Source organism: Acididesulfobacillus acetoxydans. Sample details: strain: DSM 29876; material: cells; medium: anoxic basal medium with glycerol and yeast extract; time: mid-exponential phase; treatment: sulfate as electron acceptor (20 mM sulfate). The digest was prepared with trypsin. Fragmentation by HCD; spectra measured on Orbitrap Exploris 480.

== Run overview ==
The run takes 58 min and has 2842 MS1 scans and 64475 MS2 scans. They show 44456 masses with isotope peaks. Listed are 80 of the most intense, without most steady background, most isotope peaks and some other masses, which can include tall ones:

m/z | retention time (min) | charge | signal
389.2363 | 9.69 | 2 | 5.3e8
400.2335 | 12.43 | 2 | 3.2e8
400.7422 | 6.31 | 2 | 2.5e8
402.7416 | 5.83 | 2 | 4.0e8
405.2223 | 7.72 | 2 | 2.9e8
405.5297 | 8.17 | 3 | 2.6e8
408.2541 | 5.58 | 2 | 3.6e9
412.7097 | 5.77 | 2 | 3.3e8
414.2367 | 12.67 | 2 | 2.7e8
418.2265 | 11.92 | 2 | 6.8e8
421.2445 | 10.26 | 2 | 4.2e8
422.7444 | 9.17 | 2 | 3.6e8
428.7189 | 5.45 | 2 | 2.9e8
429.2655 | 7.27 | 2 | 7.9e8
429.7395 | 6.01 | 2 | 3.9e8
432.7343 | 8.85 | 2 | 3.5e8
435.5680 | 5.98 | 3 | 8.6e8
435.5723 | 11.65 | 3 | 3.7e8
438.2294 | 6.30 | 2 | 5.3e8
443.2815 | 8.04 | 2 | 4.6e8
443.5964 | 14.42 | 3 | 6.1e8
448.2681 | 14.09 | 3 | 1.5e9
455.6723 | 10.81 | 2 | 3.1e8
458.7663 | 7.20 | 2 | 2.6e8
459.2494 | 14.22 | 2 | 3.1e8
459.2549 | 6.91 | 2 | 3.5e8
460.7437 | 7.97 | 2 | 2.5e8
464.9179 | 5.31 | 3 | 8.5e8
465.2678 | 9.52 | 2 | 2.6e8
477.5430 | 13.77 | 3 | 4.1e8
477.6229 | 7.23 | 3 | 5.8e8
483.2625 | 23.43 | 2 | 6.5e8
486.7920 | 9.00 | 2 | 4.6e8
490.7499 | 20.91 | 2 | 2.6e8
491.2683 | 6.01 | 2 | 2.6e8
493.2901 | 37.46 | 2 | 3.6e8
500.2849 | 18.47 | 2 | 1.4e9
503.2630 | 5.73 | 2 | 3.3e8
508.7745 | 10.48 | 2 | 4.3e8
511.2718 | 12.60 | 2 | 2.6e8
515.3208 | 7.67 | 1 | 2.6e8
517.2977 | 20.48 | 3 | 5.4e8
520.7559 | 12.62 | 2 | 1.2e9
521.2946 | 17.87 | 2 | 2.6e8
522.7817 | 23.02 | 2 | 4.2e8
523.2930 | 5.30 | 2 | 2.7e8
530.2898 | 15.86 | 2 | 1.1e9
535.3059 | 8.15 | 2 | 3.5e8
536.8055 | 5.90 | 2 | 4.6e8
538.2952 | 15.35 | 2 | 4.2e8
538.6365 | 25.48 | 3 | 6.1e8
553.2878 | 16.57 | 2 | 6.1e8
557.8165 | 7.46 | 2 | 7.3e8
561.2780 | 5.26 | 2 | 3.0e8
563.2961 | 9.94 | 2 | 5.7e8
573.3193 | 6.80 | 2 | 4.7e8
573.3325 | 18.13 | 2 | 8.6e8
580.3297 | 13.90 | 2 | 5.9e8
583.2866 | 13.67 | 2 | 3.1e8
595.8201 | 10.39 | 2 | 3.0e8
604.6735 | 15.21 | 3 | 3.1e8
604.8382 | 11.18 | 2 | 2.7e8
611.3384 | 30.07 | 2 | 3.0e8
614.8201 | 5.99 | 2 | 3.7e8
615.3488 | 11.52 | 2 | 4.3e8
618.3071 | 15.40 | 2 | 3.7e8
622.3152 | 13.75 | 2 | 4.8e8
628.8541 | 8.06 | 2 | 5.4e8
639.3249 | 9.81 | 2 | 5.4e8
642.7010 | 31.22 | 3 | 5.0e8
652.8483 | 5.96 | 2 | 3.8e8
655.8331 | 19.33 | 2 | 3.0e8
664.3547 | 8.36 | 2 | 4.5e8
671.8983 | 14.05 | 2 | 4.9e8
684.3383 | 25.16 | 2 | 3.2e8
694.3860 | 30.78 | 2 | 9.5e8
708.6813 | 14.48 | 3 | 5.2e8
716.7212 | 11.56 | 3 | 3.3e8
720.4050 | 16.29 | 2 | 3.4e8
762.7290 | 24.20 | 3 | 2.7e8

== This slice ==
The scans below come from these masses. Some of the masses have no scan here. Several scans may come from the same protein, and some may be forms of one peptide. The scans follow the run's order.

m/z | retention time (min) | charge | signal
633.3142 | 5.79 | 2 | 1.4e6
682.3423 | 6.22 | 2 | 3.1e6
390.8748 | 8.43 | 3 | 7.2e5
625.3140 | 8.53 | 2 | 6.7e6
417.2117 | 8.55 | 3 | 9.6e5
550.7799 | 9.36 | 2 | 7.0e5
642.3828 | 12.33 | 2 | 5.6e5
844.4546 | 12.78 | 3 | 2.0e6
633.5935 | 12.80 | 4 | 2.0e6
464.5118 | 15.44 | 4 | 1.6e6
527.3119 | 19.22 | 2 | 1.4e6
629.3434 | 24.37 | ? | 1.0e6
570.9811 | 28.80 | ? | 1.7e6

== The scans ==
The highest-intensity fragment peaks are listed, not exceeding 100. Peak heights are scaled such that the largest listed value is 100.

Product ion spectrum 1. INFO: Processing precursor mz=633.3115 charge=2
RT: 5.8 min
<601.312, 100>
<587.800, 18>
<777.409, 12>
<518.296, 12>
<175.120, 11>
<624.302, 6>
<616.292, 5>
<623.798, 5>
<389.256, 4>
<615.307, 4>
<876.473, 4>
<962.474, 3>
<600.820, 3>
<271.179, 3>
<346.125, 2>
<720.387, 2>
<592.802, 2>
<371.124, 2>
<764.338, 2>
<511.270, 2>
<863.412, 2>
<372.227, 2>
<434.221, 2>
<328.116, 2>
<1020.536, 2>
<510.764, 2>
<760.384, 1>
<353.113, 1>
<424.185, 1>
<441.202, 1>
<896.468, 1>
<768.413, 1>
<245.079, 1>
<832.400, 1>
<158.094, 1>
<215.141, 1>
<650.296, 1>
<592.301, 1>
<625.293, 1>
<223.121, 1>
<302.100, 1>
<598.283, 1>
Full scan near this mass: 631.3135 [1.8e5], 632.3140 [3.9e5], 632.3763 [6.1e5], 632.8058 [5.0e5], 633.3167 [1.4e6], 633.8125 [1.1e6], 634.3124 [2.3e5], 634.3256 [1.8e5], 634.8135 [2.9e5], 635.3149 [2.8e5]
Assignment: M[Oxidation]RVVNSEQMR
Certainty: 90%
Close rivals: none close
From: Bifunctional NAD(P)H-hydrate repair enzyme (nnrE, A0A8S0Y2D9)
Fragment assignments:
| m/z | ion |
|---|---|
| 158.094 | y1-NH3 |
| 175.120 | y1 |
| 434.221 | y3 |
| 601.312 | p-CH4SO 2+ |
| 624.302 | p-H2O 2+ |
| 650.296 | y5 |
| 764.338 | y6 |
| 832.400 | b7 |
| 863.412 | y7 |
| 896.468 | b8-CH4SO |
| 962.474 | y8 |
Apparently also in the isolation window: ENGSVGGQMTKR, 2+, precursor 632.31. Ions: y6 720.387, y7 777.409, y8 876.473, y10 1020.536

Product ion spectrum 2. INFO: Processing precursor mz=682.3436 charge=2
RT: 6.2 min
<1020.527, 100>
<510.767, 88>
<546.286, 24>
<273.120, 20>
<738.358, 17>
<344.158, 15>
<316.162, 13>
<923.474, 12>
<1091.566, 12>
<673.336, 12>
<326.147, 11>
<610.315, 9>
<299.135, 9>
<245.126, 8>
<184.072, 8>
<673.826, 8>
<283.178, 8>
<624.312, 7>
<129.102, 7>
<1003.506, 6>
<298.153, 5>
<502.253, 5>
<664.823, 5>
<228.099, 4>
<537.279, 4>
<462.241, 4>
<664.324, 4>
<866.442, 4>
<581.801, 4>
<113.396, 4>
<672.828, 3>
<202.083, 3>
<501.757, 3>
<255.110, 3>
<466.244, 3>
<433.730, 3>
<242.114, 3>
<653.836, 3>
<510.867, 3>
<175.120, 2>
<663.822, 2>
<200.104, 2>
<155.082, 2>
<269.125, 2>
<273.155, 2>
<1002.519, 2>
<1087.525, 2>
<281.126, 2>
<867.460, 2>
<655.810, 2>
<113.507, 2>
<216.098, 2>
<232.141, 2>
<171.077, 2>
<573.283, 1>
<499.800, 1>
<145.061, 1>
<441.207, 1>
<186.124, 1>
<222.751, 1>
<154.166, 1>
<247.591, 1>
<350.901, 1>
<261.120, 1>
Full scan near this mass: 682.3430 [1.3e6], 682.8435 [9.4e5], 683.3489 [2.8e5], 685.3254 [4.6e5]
Assignment: GSGAAPGKNSASFGR
Certainty: 99%
Close rivals: none close
From: ATPase, AAA-type, core (DEACI_2611, A0A8S0X5U7)
Fragment assignments:
| m/z | ion |
|---|---|
| 145.061 | b2 |
| 155.082 | int(PG) |
| 175.120 | y1 |
| 184.072 | b3-H2O |
| 186.124 | int(GK) |
| 200.104 | int(GAA) |
| 202.083 | b3 |
| 216.098 | int(SGA) |
| 232.141 | y2 |
| 245.126 | a4 |
| 255.110 | b4-H2O |
| 273.120 | b4 |
| 283.178 | int(PGK) |
| 316.162 | a5 |
| 326.147 | b5-H2O |
| 344.158 | b5 |
| 433.730 | y8 2+ |
| 441.207 | b6 |
| 462.241 | y9 2+ |
| 466.244 | y4 |
| 501.757 | y10-H2O 2+ |
| 502.253 | y10-NH3 2+ |
| 510.767 | y10 2+ |
| 537.279 | y5 |
| 546.286 | y11 2+ |
| 581.801 | y12 2+ |
| 610.315 | y13 2+ |
| 624.312 | y6 |
| 653.836 | y14 2+ |
| 673.336 | p-H2O 2+ |
| 673.826 | p-NH3 2+ |
| 738.358 | y7 |
| 923.474 | y9 |
| 1002.519 | y10-H2O |
| 1003.506 | y10-NH3 |
| 1020.527 | y10 |
| 1091.566 | y11 |

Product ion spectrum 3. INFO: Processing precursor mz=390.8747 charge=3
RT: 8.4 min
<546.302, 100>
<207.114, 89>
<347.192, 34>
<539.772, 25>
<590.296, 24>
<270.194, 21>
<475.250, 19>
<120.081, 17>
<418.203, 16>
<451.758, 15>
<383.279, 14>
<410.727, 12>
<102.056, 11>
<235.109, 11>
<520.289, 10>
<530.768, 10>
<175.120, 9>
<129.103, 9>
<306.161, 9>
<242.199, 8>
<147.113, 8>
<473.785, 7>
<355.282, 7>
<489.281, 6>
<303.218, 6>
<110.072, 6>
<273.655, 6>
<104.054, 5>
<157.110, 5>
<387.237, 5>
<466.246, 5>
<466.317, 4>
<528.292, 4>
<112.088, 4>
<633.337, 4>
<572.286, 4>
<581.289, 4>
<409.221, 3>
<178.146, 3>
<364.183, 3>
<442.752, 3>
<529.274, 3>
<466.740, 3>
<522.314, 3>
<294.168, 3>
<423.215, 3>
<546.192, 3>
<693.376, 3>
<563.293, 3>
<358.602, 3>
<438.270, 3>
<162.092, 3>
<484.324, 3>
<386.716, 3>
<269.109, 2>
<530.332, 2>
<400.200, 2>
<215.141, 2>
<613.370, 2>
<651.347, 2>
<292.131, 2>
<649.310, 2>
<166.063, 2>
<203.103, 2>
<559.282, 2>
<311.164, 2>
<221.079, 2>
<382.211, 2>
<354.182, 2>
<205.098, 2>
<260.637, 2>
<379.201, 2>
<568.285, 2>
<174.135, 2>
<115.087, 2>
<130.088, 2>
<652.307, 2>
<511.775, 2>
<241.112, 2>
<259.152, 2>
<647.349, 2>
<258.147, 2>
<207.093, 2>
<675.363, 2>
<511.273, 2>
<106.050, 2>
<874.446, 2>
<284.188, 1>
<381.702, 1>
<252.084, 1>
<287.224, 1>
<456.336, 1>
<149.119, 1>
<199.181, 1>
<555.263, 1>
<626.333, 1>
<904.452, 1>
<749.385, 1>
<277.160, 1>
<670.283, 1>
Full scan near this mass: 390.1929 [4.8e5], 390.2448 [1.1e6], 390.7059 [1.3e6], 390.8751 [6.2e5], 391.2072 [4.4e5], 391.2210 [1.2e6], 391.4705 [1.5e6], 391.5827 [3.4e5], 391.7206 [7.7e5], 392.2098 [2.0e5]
Assignment: RHEPEIYAR
Certainty: 90%
Close rivals: none close
From: Xylulose kinase (xylB, A0A8S0XCL5)
Fragment assignments:
| m/z | ion |
|---|---|
| 102.056 | Imm-E |
| 110.072 | Imm-H |
| 112.088 | Imm-R-NH3 |
| 157.110 | y1-H2O |
| 175.120 | y1 |
| 203.103 | b3-H2O 2+ |
| 260.637 | b4 2+ |
| 294.168 | b2 |
| 381.702 | b6 2+ |
| 409.221 | y3 |
| 423.215 | b3 |
| 522.314 | y4 |
| 633.337 | y5-H2O |
| 649.310 | b5 |
| 651.347 | y5 |

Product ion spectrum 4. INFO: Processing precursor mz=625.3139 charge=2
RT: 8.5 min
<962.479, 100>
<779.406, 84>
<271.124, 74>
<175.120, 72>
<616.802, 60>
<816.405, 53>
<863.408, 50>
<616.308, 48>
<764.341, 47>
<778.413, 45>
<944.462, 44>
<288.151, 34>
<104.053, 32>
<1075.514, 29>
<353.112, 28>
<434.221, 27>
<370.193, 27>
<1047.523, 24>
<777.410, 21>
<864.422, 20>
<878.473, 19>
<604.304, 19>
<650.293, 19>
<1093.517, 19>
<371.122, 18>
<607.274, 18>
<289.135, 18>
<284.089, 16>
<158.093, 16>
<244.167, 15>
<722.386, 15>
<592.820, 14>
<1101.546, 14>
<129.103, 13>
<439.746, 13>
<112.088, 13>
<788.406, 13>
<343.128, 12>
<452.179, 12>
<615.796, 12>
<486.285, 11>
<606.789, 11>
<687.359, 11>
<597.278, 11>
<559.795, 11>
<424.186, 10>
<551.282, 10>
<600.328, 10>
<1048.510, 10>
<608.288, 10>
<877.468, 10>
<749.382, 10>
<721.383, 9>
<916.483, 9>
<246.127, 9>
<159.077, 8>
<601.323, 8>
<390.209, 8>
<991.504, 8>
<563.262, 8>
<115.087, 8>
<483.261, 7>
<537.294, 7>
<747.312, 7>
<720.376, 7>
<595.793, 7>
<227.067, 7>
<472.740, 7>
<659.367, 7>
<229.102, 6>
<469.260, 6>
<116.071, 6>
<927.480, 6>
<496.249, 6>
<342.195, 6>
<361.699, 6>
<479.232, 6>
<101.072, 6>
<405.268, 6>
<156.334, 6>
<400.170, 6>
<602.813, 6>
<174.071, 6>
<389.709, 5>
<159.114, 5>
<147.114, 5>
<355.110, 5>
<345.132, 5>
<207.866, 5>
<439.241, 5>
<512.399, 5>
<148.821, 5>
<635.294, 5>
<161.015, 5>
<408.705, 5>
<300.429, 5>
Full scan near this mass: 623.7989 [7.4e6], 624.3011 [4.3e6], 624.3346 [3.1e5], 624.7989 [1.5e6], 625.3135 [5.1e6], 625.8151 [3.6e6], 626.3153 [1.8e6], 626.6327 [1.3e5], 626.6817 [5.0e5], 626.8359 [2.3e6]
Against scan 1, this peptide measures about 16.00 Da lighter. The peaks in common include scan 1's y1, y3, y5, y6, y7 and y8. Moved by the same mass: that scan's b7 to 816.405.
Assignment: MRVVNSEQMR
Certainty: 99%
Close rivals: none close
From: Bifunctional NAD(P)H-hydrate repair enzyme (nnrE, A0A8S0Y2D9)
Fragment assignments:
| m/z | ion |
|---|---|
| 101.072 | Imm-Q |
| 104.053 | Imm-M |
| 112.088 | Imm-R-NH3 |
| 158.093 | y1-NH3 |
| 175.120 | y1 |
| 271.124 | b2-NH3 |
| 288.151 | b2 |
| 289.135 | y2-NH3 |
| 370.193 | b3-NH3 |
| 408.705 | b7 2+ |
| 434.221 | y3 |
| 469.260 | b4-NH3 |
| 472.740 | b8 2+ |
| 486.285 | b4 |
| 551.282 | y9-NH3 2+ |
| 559.795 | y9 2+ |
| 563.262 | y4 |
| 600.328 | b5 |
| 616.308 | p-H2O 2+ |
| 616.802 | p-NH3 2+ |
| 650.293 | y5 |
| 659.367 | a6 |
| 687.359 | b6 |
| 747.312 | y6-NH3 |
| 764.341 | y6 |
| 816.405 | b7 |
| 863.408 | y7 |
| 944.462 | b8 |
| 962.479 | y8 |
| 1075.514 | b9 |
| 1101.546 | y9-NH3 |

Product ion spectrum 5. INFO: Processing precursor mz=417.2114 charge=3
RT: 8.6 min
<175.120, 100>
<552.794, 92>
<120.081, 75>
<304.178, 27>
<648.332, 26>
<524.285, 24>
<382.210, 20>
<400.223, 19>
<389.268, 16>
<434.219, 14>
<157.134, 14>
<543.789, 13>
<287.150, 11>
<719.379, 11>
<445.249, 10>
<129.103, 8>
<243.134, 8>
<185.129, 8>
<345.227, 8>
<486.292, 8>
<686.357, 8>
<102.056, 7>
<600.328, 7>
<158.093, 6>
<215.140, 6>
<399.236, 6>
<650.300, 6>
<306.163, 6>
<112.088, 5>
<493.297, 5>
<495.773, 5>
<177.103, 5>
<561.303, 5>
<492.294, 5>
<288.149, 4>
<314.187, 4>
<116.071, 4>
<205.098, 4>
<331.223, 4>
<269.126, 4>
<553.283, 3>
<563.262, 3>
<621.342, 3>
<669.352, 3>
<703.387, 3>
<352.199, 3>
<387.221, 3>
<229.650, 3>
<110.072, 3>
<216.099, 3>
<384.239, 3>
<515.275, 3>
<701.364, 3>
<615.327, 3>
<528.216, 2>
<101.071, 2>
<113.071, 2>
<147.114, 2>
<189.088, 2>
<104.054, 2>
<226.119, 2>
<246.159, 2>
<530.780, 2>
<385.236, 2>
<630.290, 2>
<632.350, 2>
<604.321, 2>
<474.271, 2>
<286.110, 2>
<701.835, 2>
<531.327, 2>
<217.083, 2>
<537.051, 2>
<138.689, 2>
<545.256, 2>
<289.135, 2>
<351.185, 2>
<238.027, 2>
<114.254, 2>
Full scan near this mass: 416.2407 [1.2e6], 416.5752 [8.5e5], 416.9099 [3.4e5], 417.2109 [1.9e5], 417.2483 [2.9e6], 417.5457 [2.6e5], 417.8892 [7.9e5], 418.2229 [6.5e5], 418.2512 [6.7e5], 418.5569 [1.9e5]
The same neutral mass as scan 4, at another charge and at about the same time. Shared peaks include scan 4's b2, b4, b5, y1, y3, y4 and y5.
Assignment: MRVVNSEQMR
Certainty: 99%
Close rivals: none close
From: Bifunctional NAD(P)H-hydrate repair enzyme (nnrE, A0A8S0Y2D9)
Fragment assignments:
| m/z | ion |
|---|---|
| 101.071 | Imm-Q |
| 102.056 | Imm-E |
| 104.054 | Imm-M |
| 112.088 | Imm-R-NH3 |
| 158.093 | y1-NH3 |
| 175.120 | y1 |
| 288.149 | b2 |
| 289.135 | y2-NH3 |
| 306.163 | y2 |
| 387.221 | b3 |
| 400.223 | int(VVNS) |
| 434.219 | y3 |
| 486.292 | b4 |
| 545.256 | y4-H2O |
| 563.262 | y4 |
| 600.328 | b5 |
| 650.300 | y5 |
| 669.352 | b6-H2O |

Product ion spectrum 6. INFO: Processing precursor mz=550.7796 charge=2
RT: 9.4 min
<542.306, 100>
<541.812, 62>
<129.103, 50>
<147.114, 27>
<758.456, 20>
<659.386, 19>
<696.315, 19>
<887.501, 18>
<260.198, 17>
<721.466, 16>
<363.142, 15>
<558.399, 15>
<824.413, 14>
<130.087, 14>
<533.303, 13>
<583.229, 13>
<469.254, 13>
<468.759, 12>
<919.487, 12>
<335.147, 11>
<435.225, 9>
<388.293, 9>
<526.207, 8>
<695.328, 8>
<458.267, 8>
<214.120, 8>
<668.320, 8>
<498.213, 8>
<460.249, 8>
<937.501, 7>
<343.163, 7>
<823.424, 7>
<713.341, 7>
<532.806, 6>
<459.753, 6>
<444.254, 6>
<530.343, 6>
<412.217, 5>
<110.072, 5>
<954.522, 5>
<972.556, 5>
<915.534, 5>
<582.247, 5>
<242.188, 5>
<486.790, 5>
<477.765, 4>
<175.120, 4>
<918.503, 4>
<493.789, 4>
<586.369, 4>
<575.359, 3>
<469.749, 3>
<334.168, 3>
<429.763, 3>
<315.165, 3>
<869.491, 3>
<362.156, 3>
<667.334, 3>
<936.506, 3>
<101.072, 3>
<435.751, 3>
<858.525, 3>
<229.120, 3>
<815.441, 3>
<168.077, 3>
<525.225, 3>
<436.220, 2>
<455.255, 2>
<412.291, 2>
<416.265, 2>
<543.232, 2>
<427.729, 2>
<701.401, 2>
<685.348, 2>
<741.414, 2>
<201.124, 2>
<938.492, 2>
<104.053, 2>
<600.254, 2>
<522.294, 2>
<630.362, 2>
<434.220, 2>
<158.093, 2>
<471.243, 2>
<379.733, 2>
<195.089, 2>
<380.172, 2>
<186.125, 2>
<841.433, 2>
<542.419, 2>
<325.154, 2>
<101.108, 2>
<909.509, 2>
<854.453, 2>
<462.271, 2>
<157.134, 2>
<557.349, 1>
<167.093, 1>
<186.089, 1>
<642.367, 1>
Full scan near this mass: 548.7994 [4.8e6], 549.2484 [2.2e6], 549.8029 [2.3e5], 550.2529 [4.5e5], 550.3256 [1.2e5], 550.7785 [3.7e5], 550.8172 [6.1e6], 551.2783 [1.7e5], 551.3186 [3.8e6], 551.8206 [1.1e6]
Assignment: GNNGGDGLAVAR
Certainty: 90%
Close rivals: none close
From: Bifunctional NAD(P)H-hydrate repair enzyme (nnrE, A0A8S0Y2D9)
Fragment assignments:
| m/z | ion |
|---|---|
| 158.093 | y1-NH3 |
| 175.120 | y1 |
| 416.265 | y4 |
| 586.369 | y6 |
| 701.401 | y7 |
| 815.441 | y9 |
Apparently also in the isolation window: QGGHYGIKLK, 2+, precursor 550.82. Ions: y1 147.114, b2 186.089, y2 260.198, b4 380.172, y3 388.293, b5 543.232, y5 558.399, b6 600.254, b7 713.341, y6 721.466, b8 841.433, y7 858.525, b9 954.522

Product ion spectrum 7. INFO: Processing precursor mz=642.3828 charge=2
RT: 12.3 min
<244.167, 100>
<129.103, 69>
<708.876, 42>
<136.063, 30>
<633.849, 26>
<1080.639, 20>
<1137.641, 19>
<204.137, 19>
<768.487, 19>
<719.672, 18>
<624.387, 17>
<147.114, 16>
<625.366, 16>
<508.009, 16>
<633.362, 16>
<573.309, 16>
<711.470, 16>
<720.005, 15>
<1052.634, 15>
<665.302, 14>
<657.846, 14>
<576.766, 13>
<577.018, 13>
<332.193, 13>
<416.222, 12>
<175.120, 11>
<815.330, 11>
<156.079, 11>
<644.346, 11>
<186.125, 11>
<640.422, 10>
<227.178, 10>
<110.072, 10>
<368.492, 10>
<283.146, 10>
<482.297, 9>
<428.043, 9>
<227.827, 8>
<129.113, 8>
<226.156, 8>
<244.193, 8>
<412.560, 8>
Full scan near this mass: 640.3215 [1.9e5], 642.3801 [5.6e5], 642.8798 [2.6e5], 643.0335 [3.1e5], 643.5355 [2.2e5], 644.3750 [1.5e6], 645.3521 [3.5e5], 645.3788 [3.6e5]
Assignment: GRITVLAGPSGAGK
Certainty: 90%
Close rivals: none close
From: Small ribosomal subunit biogenesis GTPase RsgA (rsgA, A0A8S0X0T0)
Fragment assignments:
| m/z | ion |
|---|---|
| 129.103 | y1-H2O |
| 147.114 | y1 |
| 186.125 | y2-H2O |
| 204.137 | y2 |
| 332.193 | y4 |
| 573.309 | y7 |
| 633.362 | p-H2O 2+ |
| 640.422 | b6 |
| 644.346 | y8 |
| 711.470 | b7 |
| 768.487 | b8 |
| 1052.634 | y12-H2O |
| 1080.639 | b12 |
| 1137.641 | b13 |

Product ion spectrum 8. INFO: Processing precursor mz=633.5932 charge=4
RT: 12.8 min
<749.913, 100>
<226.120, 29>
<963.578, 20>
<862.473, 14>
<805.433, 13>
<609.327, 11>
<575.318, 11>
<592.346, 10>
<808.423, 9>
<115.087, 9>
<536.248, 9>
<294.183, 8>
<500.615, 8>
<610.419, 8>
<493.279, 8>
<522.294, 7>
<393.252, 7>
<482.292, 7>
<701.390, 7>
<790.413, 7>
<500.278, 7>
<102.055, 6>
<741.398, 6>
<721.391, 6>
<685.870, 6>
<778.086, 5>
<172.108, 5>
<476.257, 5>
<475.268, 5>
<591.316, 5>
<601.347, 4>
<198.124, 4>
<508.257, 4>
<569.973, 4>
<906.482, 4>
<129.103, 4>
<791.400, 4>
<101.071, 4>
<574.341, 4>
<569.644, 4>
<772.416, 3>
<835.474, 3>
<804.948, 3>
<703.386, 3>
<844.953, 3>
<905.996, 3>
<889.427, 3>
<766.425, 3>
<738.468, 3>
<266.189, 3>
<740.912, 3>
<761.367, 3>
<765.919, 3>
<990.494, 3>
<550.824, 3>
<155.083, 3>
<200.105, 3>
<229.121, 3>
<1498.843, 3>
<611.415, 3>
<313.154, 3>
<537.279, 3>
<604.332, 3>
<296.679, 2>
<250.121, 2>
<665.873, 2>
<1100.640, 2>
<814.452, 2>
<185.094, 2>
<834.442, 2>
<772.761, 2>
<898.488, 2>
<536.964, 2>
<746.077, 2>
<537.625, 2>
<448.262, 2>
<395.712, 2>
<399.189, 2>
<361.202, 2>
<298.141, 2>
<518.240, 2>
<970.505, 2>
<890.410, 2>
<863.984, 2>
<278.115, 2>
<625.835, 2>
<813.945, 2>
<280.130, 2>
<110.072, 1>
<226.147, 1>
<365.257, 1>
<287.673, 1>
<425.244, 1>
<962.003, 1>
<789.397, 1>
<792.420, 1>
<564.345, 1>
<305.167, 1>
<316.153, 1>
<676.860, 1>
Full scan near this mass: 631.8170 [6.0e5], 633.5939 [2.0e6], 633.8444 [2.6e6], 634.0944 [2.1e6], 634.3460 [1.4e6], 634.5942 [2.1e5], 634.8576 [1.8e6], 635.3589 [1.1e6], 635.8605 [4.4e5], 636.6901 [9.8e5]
Assignment: QAPPVVESPQPAETHPQGAPPLRK
Certainty: 99%
Close rivals: none close
From: ATPase, AAA-type, core (DEACI_2611, A0A8S0X5U7)
Fragment assignments:
| m/z | ion |
|---|---|
| 101.071 | a1 |
| 102.055 | Imm-E |
| 110.072 | Imm-H |
| 129.103 | y1-H2O |
| 172.108 | a2 |
| 185.094 | int(SP) |
| 198.124 | int(PQ-CO) |
| 200.105 | b2 |
| 226.120 | int(PQ) |
| 229.121 | int(VE) |
| 280.130 | b3-NH3 |
| 294.183 | int(PPV) |
| 298.141 | int(PAE) |
| 313.154 | int(SPQ) |
| 316.153 | int(VES) |
| 393.252 | int(PPVV) |
| 399.189 | int(PAET) |
| 425.244 | int(PVVE) |
| 475.268 | b5-H2O |
| 476.257 | b5-NH3 |
| 482.292 | y9 2+ |
| 493.279 | b5 |
| 500.278 | y14 3+ |
| 500.615 | y14 3+ isotope |
| 522.294 | int(PPVVE) |
| 536.248 | int(PAETH) |
| 550.824 | y10 2+ |
| 574.341 | b6-H2O |
| 575.318 | y16 3+ |
| 592.346 | b6 |
| 601.347 | y11 2+ |
| 604.332 | y17 3+ |
| 609.327 | int(PPVVES) |
| 665.873 | y12 2+ |
| 701.390 | y13 2+ |
| 703.386 | b7-H2O |
| 721.391 | b7 |
| 738.468 | y7 |
| 740.912 | y14-H2O 2+ |
| 741.398 | y14-NH3 2+ |
| 749.913 | y14 2+ |
| 778.086 | y22 3+ |
| 790.413 | b8-H2O |
| 791.400 | b8-NH3 |
| 804.948 | y15-H2O 2+ |
| 805.433 | y15-NH3 2+ |
| 808.423 | b8 |
| 813.945 | y15 2+ |
| 814.452 | y15 2+ isotope |
| 862.473 | y16 2+ |
| 905.996 | y17 2+ |
| 962.003 | y18-NH3 2+ |
| 963.578 | y9 |
| 970.505 | y18 2+ |
| 1100.640 | y10 |
| 1498.843 | y14 |

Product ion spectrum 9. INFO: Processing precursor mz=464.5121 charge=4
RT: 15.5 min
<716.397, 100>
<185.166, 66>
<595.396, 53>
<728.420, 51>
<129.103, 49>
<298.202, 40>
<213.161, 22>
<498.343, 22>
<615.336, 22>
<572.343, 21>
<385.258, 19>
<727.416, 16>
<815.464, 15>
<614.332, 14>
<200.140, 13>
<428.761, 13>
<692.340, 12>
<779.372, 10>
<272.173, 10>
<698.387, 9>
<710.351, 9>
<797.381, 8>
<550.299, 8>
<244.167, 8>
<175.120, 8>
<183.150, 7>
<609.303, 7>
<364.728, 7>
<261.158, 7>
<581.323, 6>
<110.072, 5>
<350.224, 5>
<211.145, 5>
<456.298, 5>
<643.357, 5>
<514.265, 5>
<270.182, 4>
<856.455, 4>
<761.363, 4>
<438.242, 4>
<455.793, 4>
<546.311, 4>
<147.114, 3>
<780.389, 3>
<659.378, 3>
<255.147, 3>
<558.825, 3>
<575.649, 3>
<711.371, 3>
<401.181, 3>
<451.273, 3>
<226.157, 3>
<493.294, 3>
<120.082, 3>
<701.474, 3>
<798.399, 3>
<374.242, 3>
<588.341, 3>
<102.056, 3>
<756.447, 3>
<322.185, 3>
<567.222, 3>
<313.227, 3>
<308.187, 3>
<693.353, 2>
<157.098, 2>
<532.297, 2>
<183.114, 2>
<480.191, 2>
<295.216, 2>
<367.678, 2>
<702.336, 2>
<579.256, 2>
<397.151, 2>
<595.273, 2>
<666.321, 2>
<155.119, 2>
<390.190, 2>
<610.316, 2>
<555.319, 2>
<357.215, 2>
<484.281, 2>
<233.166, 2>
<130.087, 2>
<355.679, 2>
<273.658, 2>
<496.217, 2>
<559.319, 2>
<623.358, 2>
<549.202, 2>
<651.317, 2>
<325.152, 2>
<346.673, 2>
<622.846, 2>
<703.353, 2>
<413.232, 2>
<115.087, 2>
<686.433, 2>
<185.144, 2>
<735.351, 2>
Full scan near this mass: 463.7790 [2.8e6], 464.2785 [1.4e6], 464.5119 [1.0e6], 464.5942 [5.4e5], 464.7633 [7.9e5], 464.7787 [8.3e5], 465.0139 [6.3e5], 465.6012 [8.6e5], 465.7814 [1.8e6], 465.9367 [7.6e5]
Assignment: LFREPINEGANRITPK
Certainty: 90%
Close rivals: none close
From: Aldehyde ferredoxin oxidoreductase (DEACI_2789, A0A8S0W5Q3)
Fragment assignments:
| m/z | ion |
|---|---|
| 102.056 | Imm-E |
| 120.082 | Imm-F |
| 129.103 | y1-H2O |
| 130.087 | y1-NH3 |
| 147.114 | y1 |
| 226.157 | y2-H2O |
| 233.166 | a2 |
| 244.167 | y2 |
| 261.158 | b2 |
| 273.658 | b4 2+ |
| 322.185 | b5 2+ |
| 364.728 | y6 2+ |
| 428.761 | y8 2+ |
| 484.281 | y9-H2O 2+ |
| 532.297 | y14 3+ |
| 546.311 | b4 |
| 550.299 | y10 2+ |
| 581.323 | y15 3+ |
| 643.357 | b5 |
| 711.371 | y13-NH3 2+ |
| 756.447 | b6 |
Apparently also in the isolation window: LVHSGDTSPLLPR, 3+, precursor 464.60. Ions: y1 175.120, b2 213.161, y2 272.173, b3 350.224, y3 385.258, y4 498.343, y5 595.396, b6 609.303, b7 710.351, b8 797.381

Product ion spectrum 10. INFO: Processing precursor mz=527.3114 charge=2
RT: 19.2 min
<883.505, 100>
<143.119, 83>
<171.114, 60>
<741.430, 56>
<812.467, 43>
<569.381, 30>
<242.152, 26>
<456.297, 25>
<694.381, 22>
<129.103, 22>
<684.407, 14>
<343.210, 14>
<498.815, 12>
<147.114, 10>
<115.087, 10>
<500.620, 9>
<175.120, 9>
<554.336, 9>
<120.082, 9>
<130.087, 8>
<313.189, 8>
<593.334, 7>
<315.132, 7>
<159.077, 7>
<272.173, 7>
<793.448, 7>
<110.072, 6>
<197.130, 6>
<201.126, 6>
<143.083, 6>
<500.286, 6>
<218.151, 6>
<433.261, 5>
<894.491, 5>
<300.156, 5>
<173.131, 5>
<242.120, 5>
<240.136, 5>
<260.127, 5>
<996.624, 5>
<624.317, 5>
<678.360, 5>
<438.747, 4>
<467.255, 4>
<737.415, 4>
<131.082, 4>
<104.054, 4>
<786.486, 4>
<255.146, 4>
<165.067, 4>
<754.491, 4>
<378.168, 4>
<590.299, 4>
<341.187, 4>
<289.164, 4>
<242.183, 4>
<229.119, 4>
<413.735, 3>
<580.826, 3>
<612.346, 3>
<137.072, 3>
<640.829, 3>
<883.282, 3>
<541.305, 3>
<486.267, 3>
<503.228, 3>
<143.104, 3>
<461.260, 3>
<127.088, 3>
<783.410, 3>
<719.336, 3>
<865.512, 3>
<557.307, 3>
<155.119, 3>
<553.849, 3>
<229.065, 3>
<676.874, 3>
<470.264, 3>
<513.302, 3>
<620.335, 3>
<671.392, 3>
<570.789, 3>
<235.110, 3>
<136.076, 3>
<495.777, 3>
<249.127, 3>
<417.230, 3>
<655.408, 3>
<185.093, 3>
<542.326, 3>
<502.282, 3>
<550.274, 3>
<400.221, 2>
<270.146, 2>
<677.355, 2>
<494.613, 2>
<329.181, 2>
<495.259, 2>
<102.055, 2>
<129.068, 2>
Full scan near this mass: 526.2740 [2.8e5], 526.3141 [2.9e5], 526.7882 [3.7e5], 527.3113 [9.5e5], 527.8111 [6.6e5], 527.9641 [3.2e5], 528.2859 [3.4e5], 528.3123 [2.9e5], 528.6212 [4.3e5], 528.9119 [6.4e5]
Assignment: AVAAGDILAPR
Certainty: 99%
Close rivals: none close
From: Small ribosomal subunit biogenesis GTPase RsgA (rsgA, A0A8S0X0T0)
Fragment assignments:
| m/z | ion |
|---|---|
| 115.087 | int(AA-CO) |
| 129.068 | int(AG) |
| 143.083 | int(AA) |
| 143.119 | a2 |
| 171.114 | b2 |
| 175.120 | y1 |
| 201.126 | int(DI-CO) |
| 229.119 | int(DI) |
| 242.152 | b3 |
| 255.146 | y2-NH3 |
| 272.173 | y2 |
| 313.189 | b4 |
| 315.132 | int(AAGD) |
| 343.210 | y3 |
| 456.297 | y4 |
| 569.381 | y5 |
| 684.407 | y6 |
| 741.430 | y7 |
| 812.467 | y8 |
| 883.505 | y9 |
Apparently also in the isolation window: TGTVTFEVAK, 2+, precursor 526.79. Ions: y1 147.114, b2 159.077, y2 218.151, b3 260.127, y5 593.334, y6 694.381, y7 793.448

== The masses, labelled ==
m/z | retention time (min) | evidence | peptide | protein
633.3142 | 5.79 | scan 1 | M[Oxidation]RVVNSEQMR | nnrE
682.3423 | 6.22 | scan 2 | GSGAAPGKNSASFGR | ATPase, AAA-type, core (A0A8S0X5U7)
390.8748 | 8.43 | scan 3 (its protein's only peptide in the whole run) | RHEPEIYAR | xylB (rests on one peptide)
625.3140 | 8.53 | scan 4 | MRVVNSEQMR | nnrE
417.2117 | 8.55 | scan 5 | MRVVNSEQMR | nnrE
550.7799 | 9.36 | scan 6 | GNNGGDGLAVAR | nnrE
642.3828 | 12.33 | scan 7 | GRITVLAGPSGAGK | rsgA
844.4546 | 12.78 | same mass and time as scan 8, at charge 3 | QAPPVVESPQPAETHPQGAPPLRK | ATPase, AAA-type, core (A0A8S0X5U7)
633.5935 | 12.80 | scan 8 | QAPPVVESPQPAETHPQGAPPLRK | ATPase, AAA-type, core (A0A8S0X5U7)
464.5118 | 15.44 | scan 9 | LFREPINEGANRITPK | Aldehyde ferredoxin oxidoreductase (A0A8S0W5Q3)
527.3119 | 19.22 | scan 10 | AVAAGDILAPR | rsgA
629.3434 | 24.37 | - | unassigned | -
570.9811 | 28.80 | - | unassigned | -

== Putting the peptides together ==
- Scans 1, 4, 5 and 6: 2 peptides of Bifunctional NAD(P)H-hydrate repair enzyme (nnrE, A0A8S0Y2D9). These scans cover residues 1-10 and 63-74 of its 528 residues.
- Scans 2 and 8: 2 peptides of ATPase, AAA-type, core (DEACI_2611, A0A8S0X5U7). These scans cover residues 12-50 of its 328 residues.
- Scans 7 and 10: 2 peptides of Small ribosomal subunit biogenesis GTPase RsgA (rsgA, A0A8S0X0T0). These scans cover residues 156-169 and 262-272 of its 290 residues.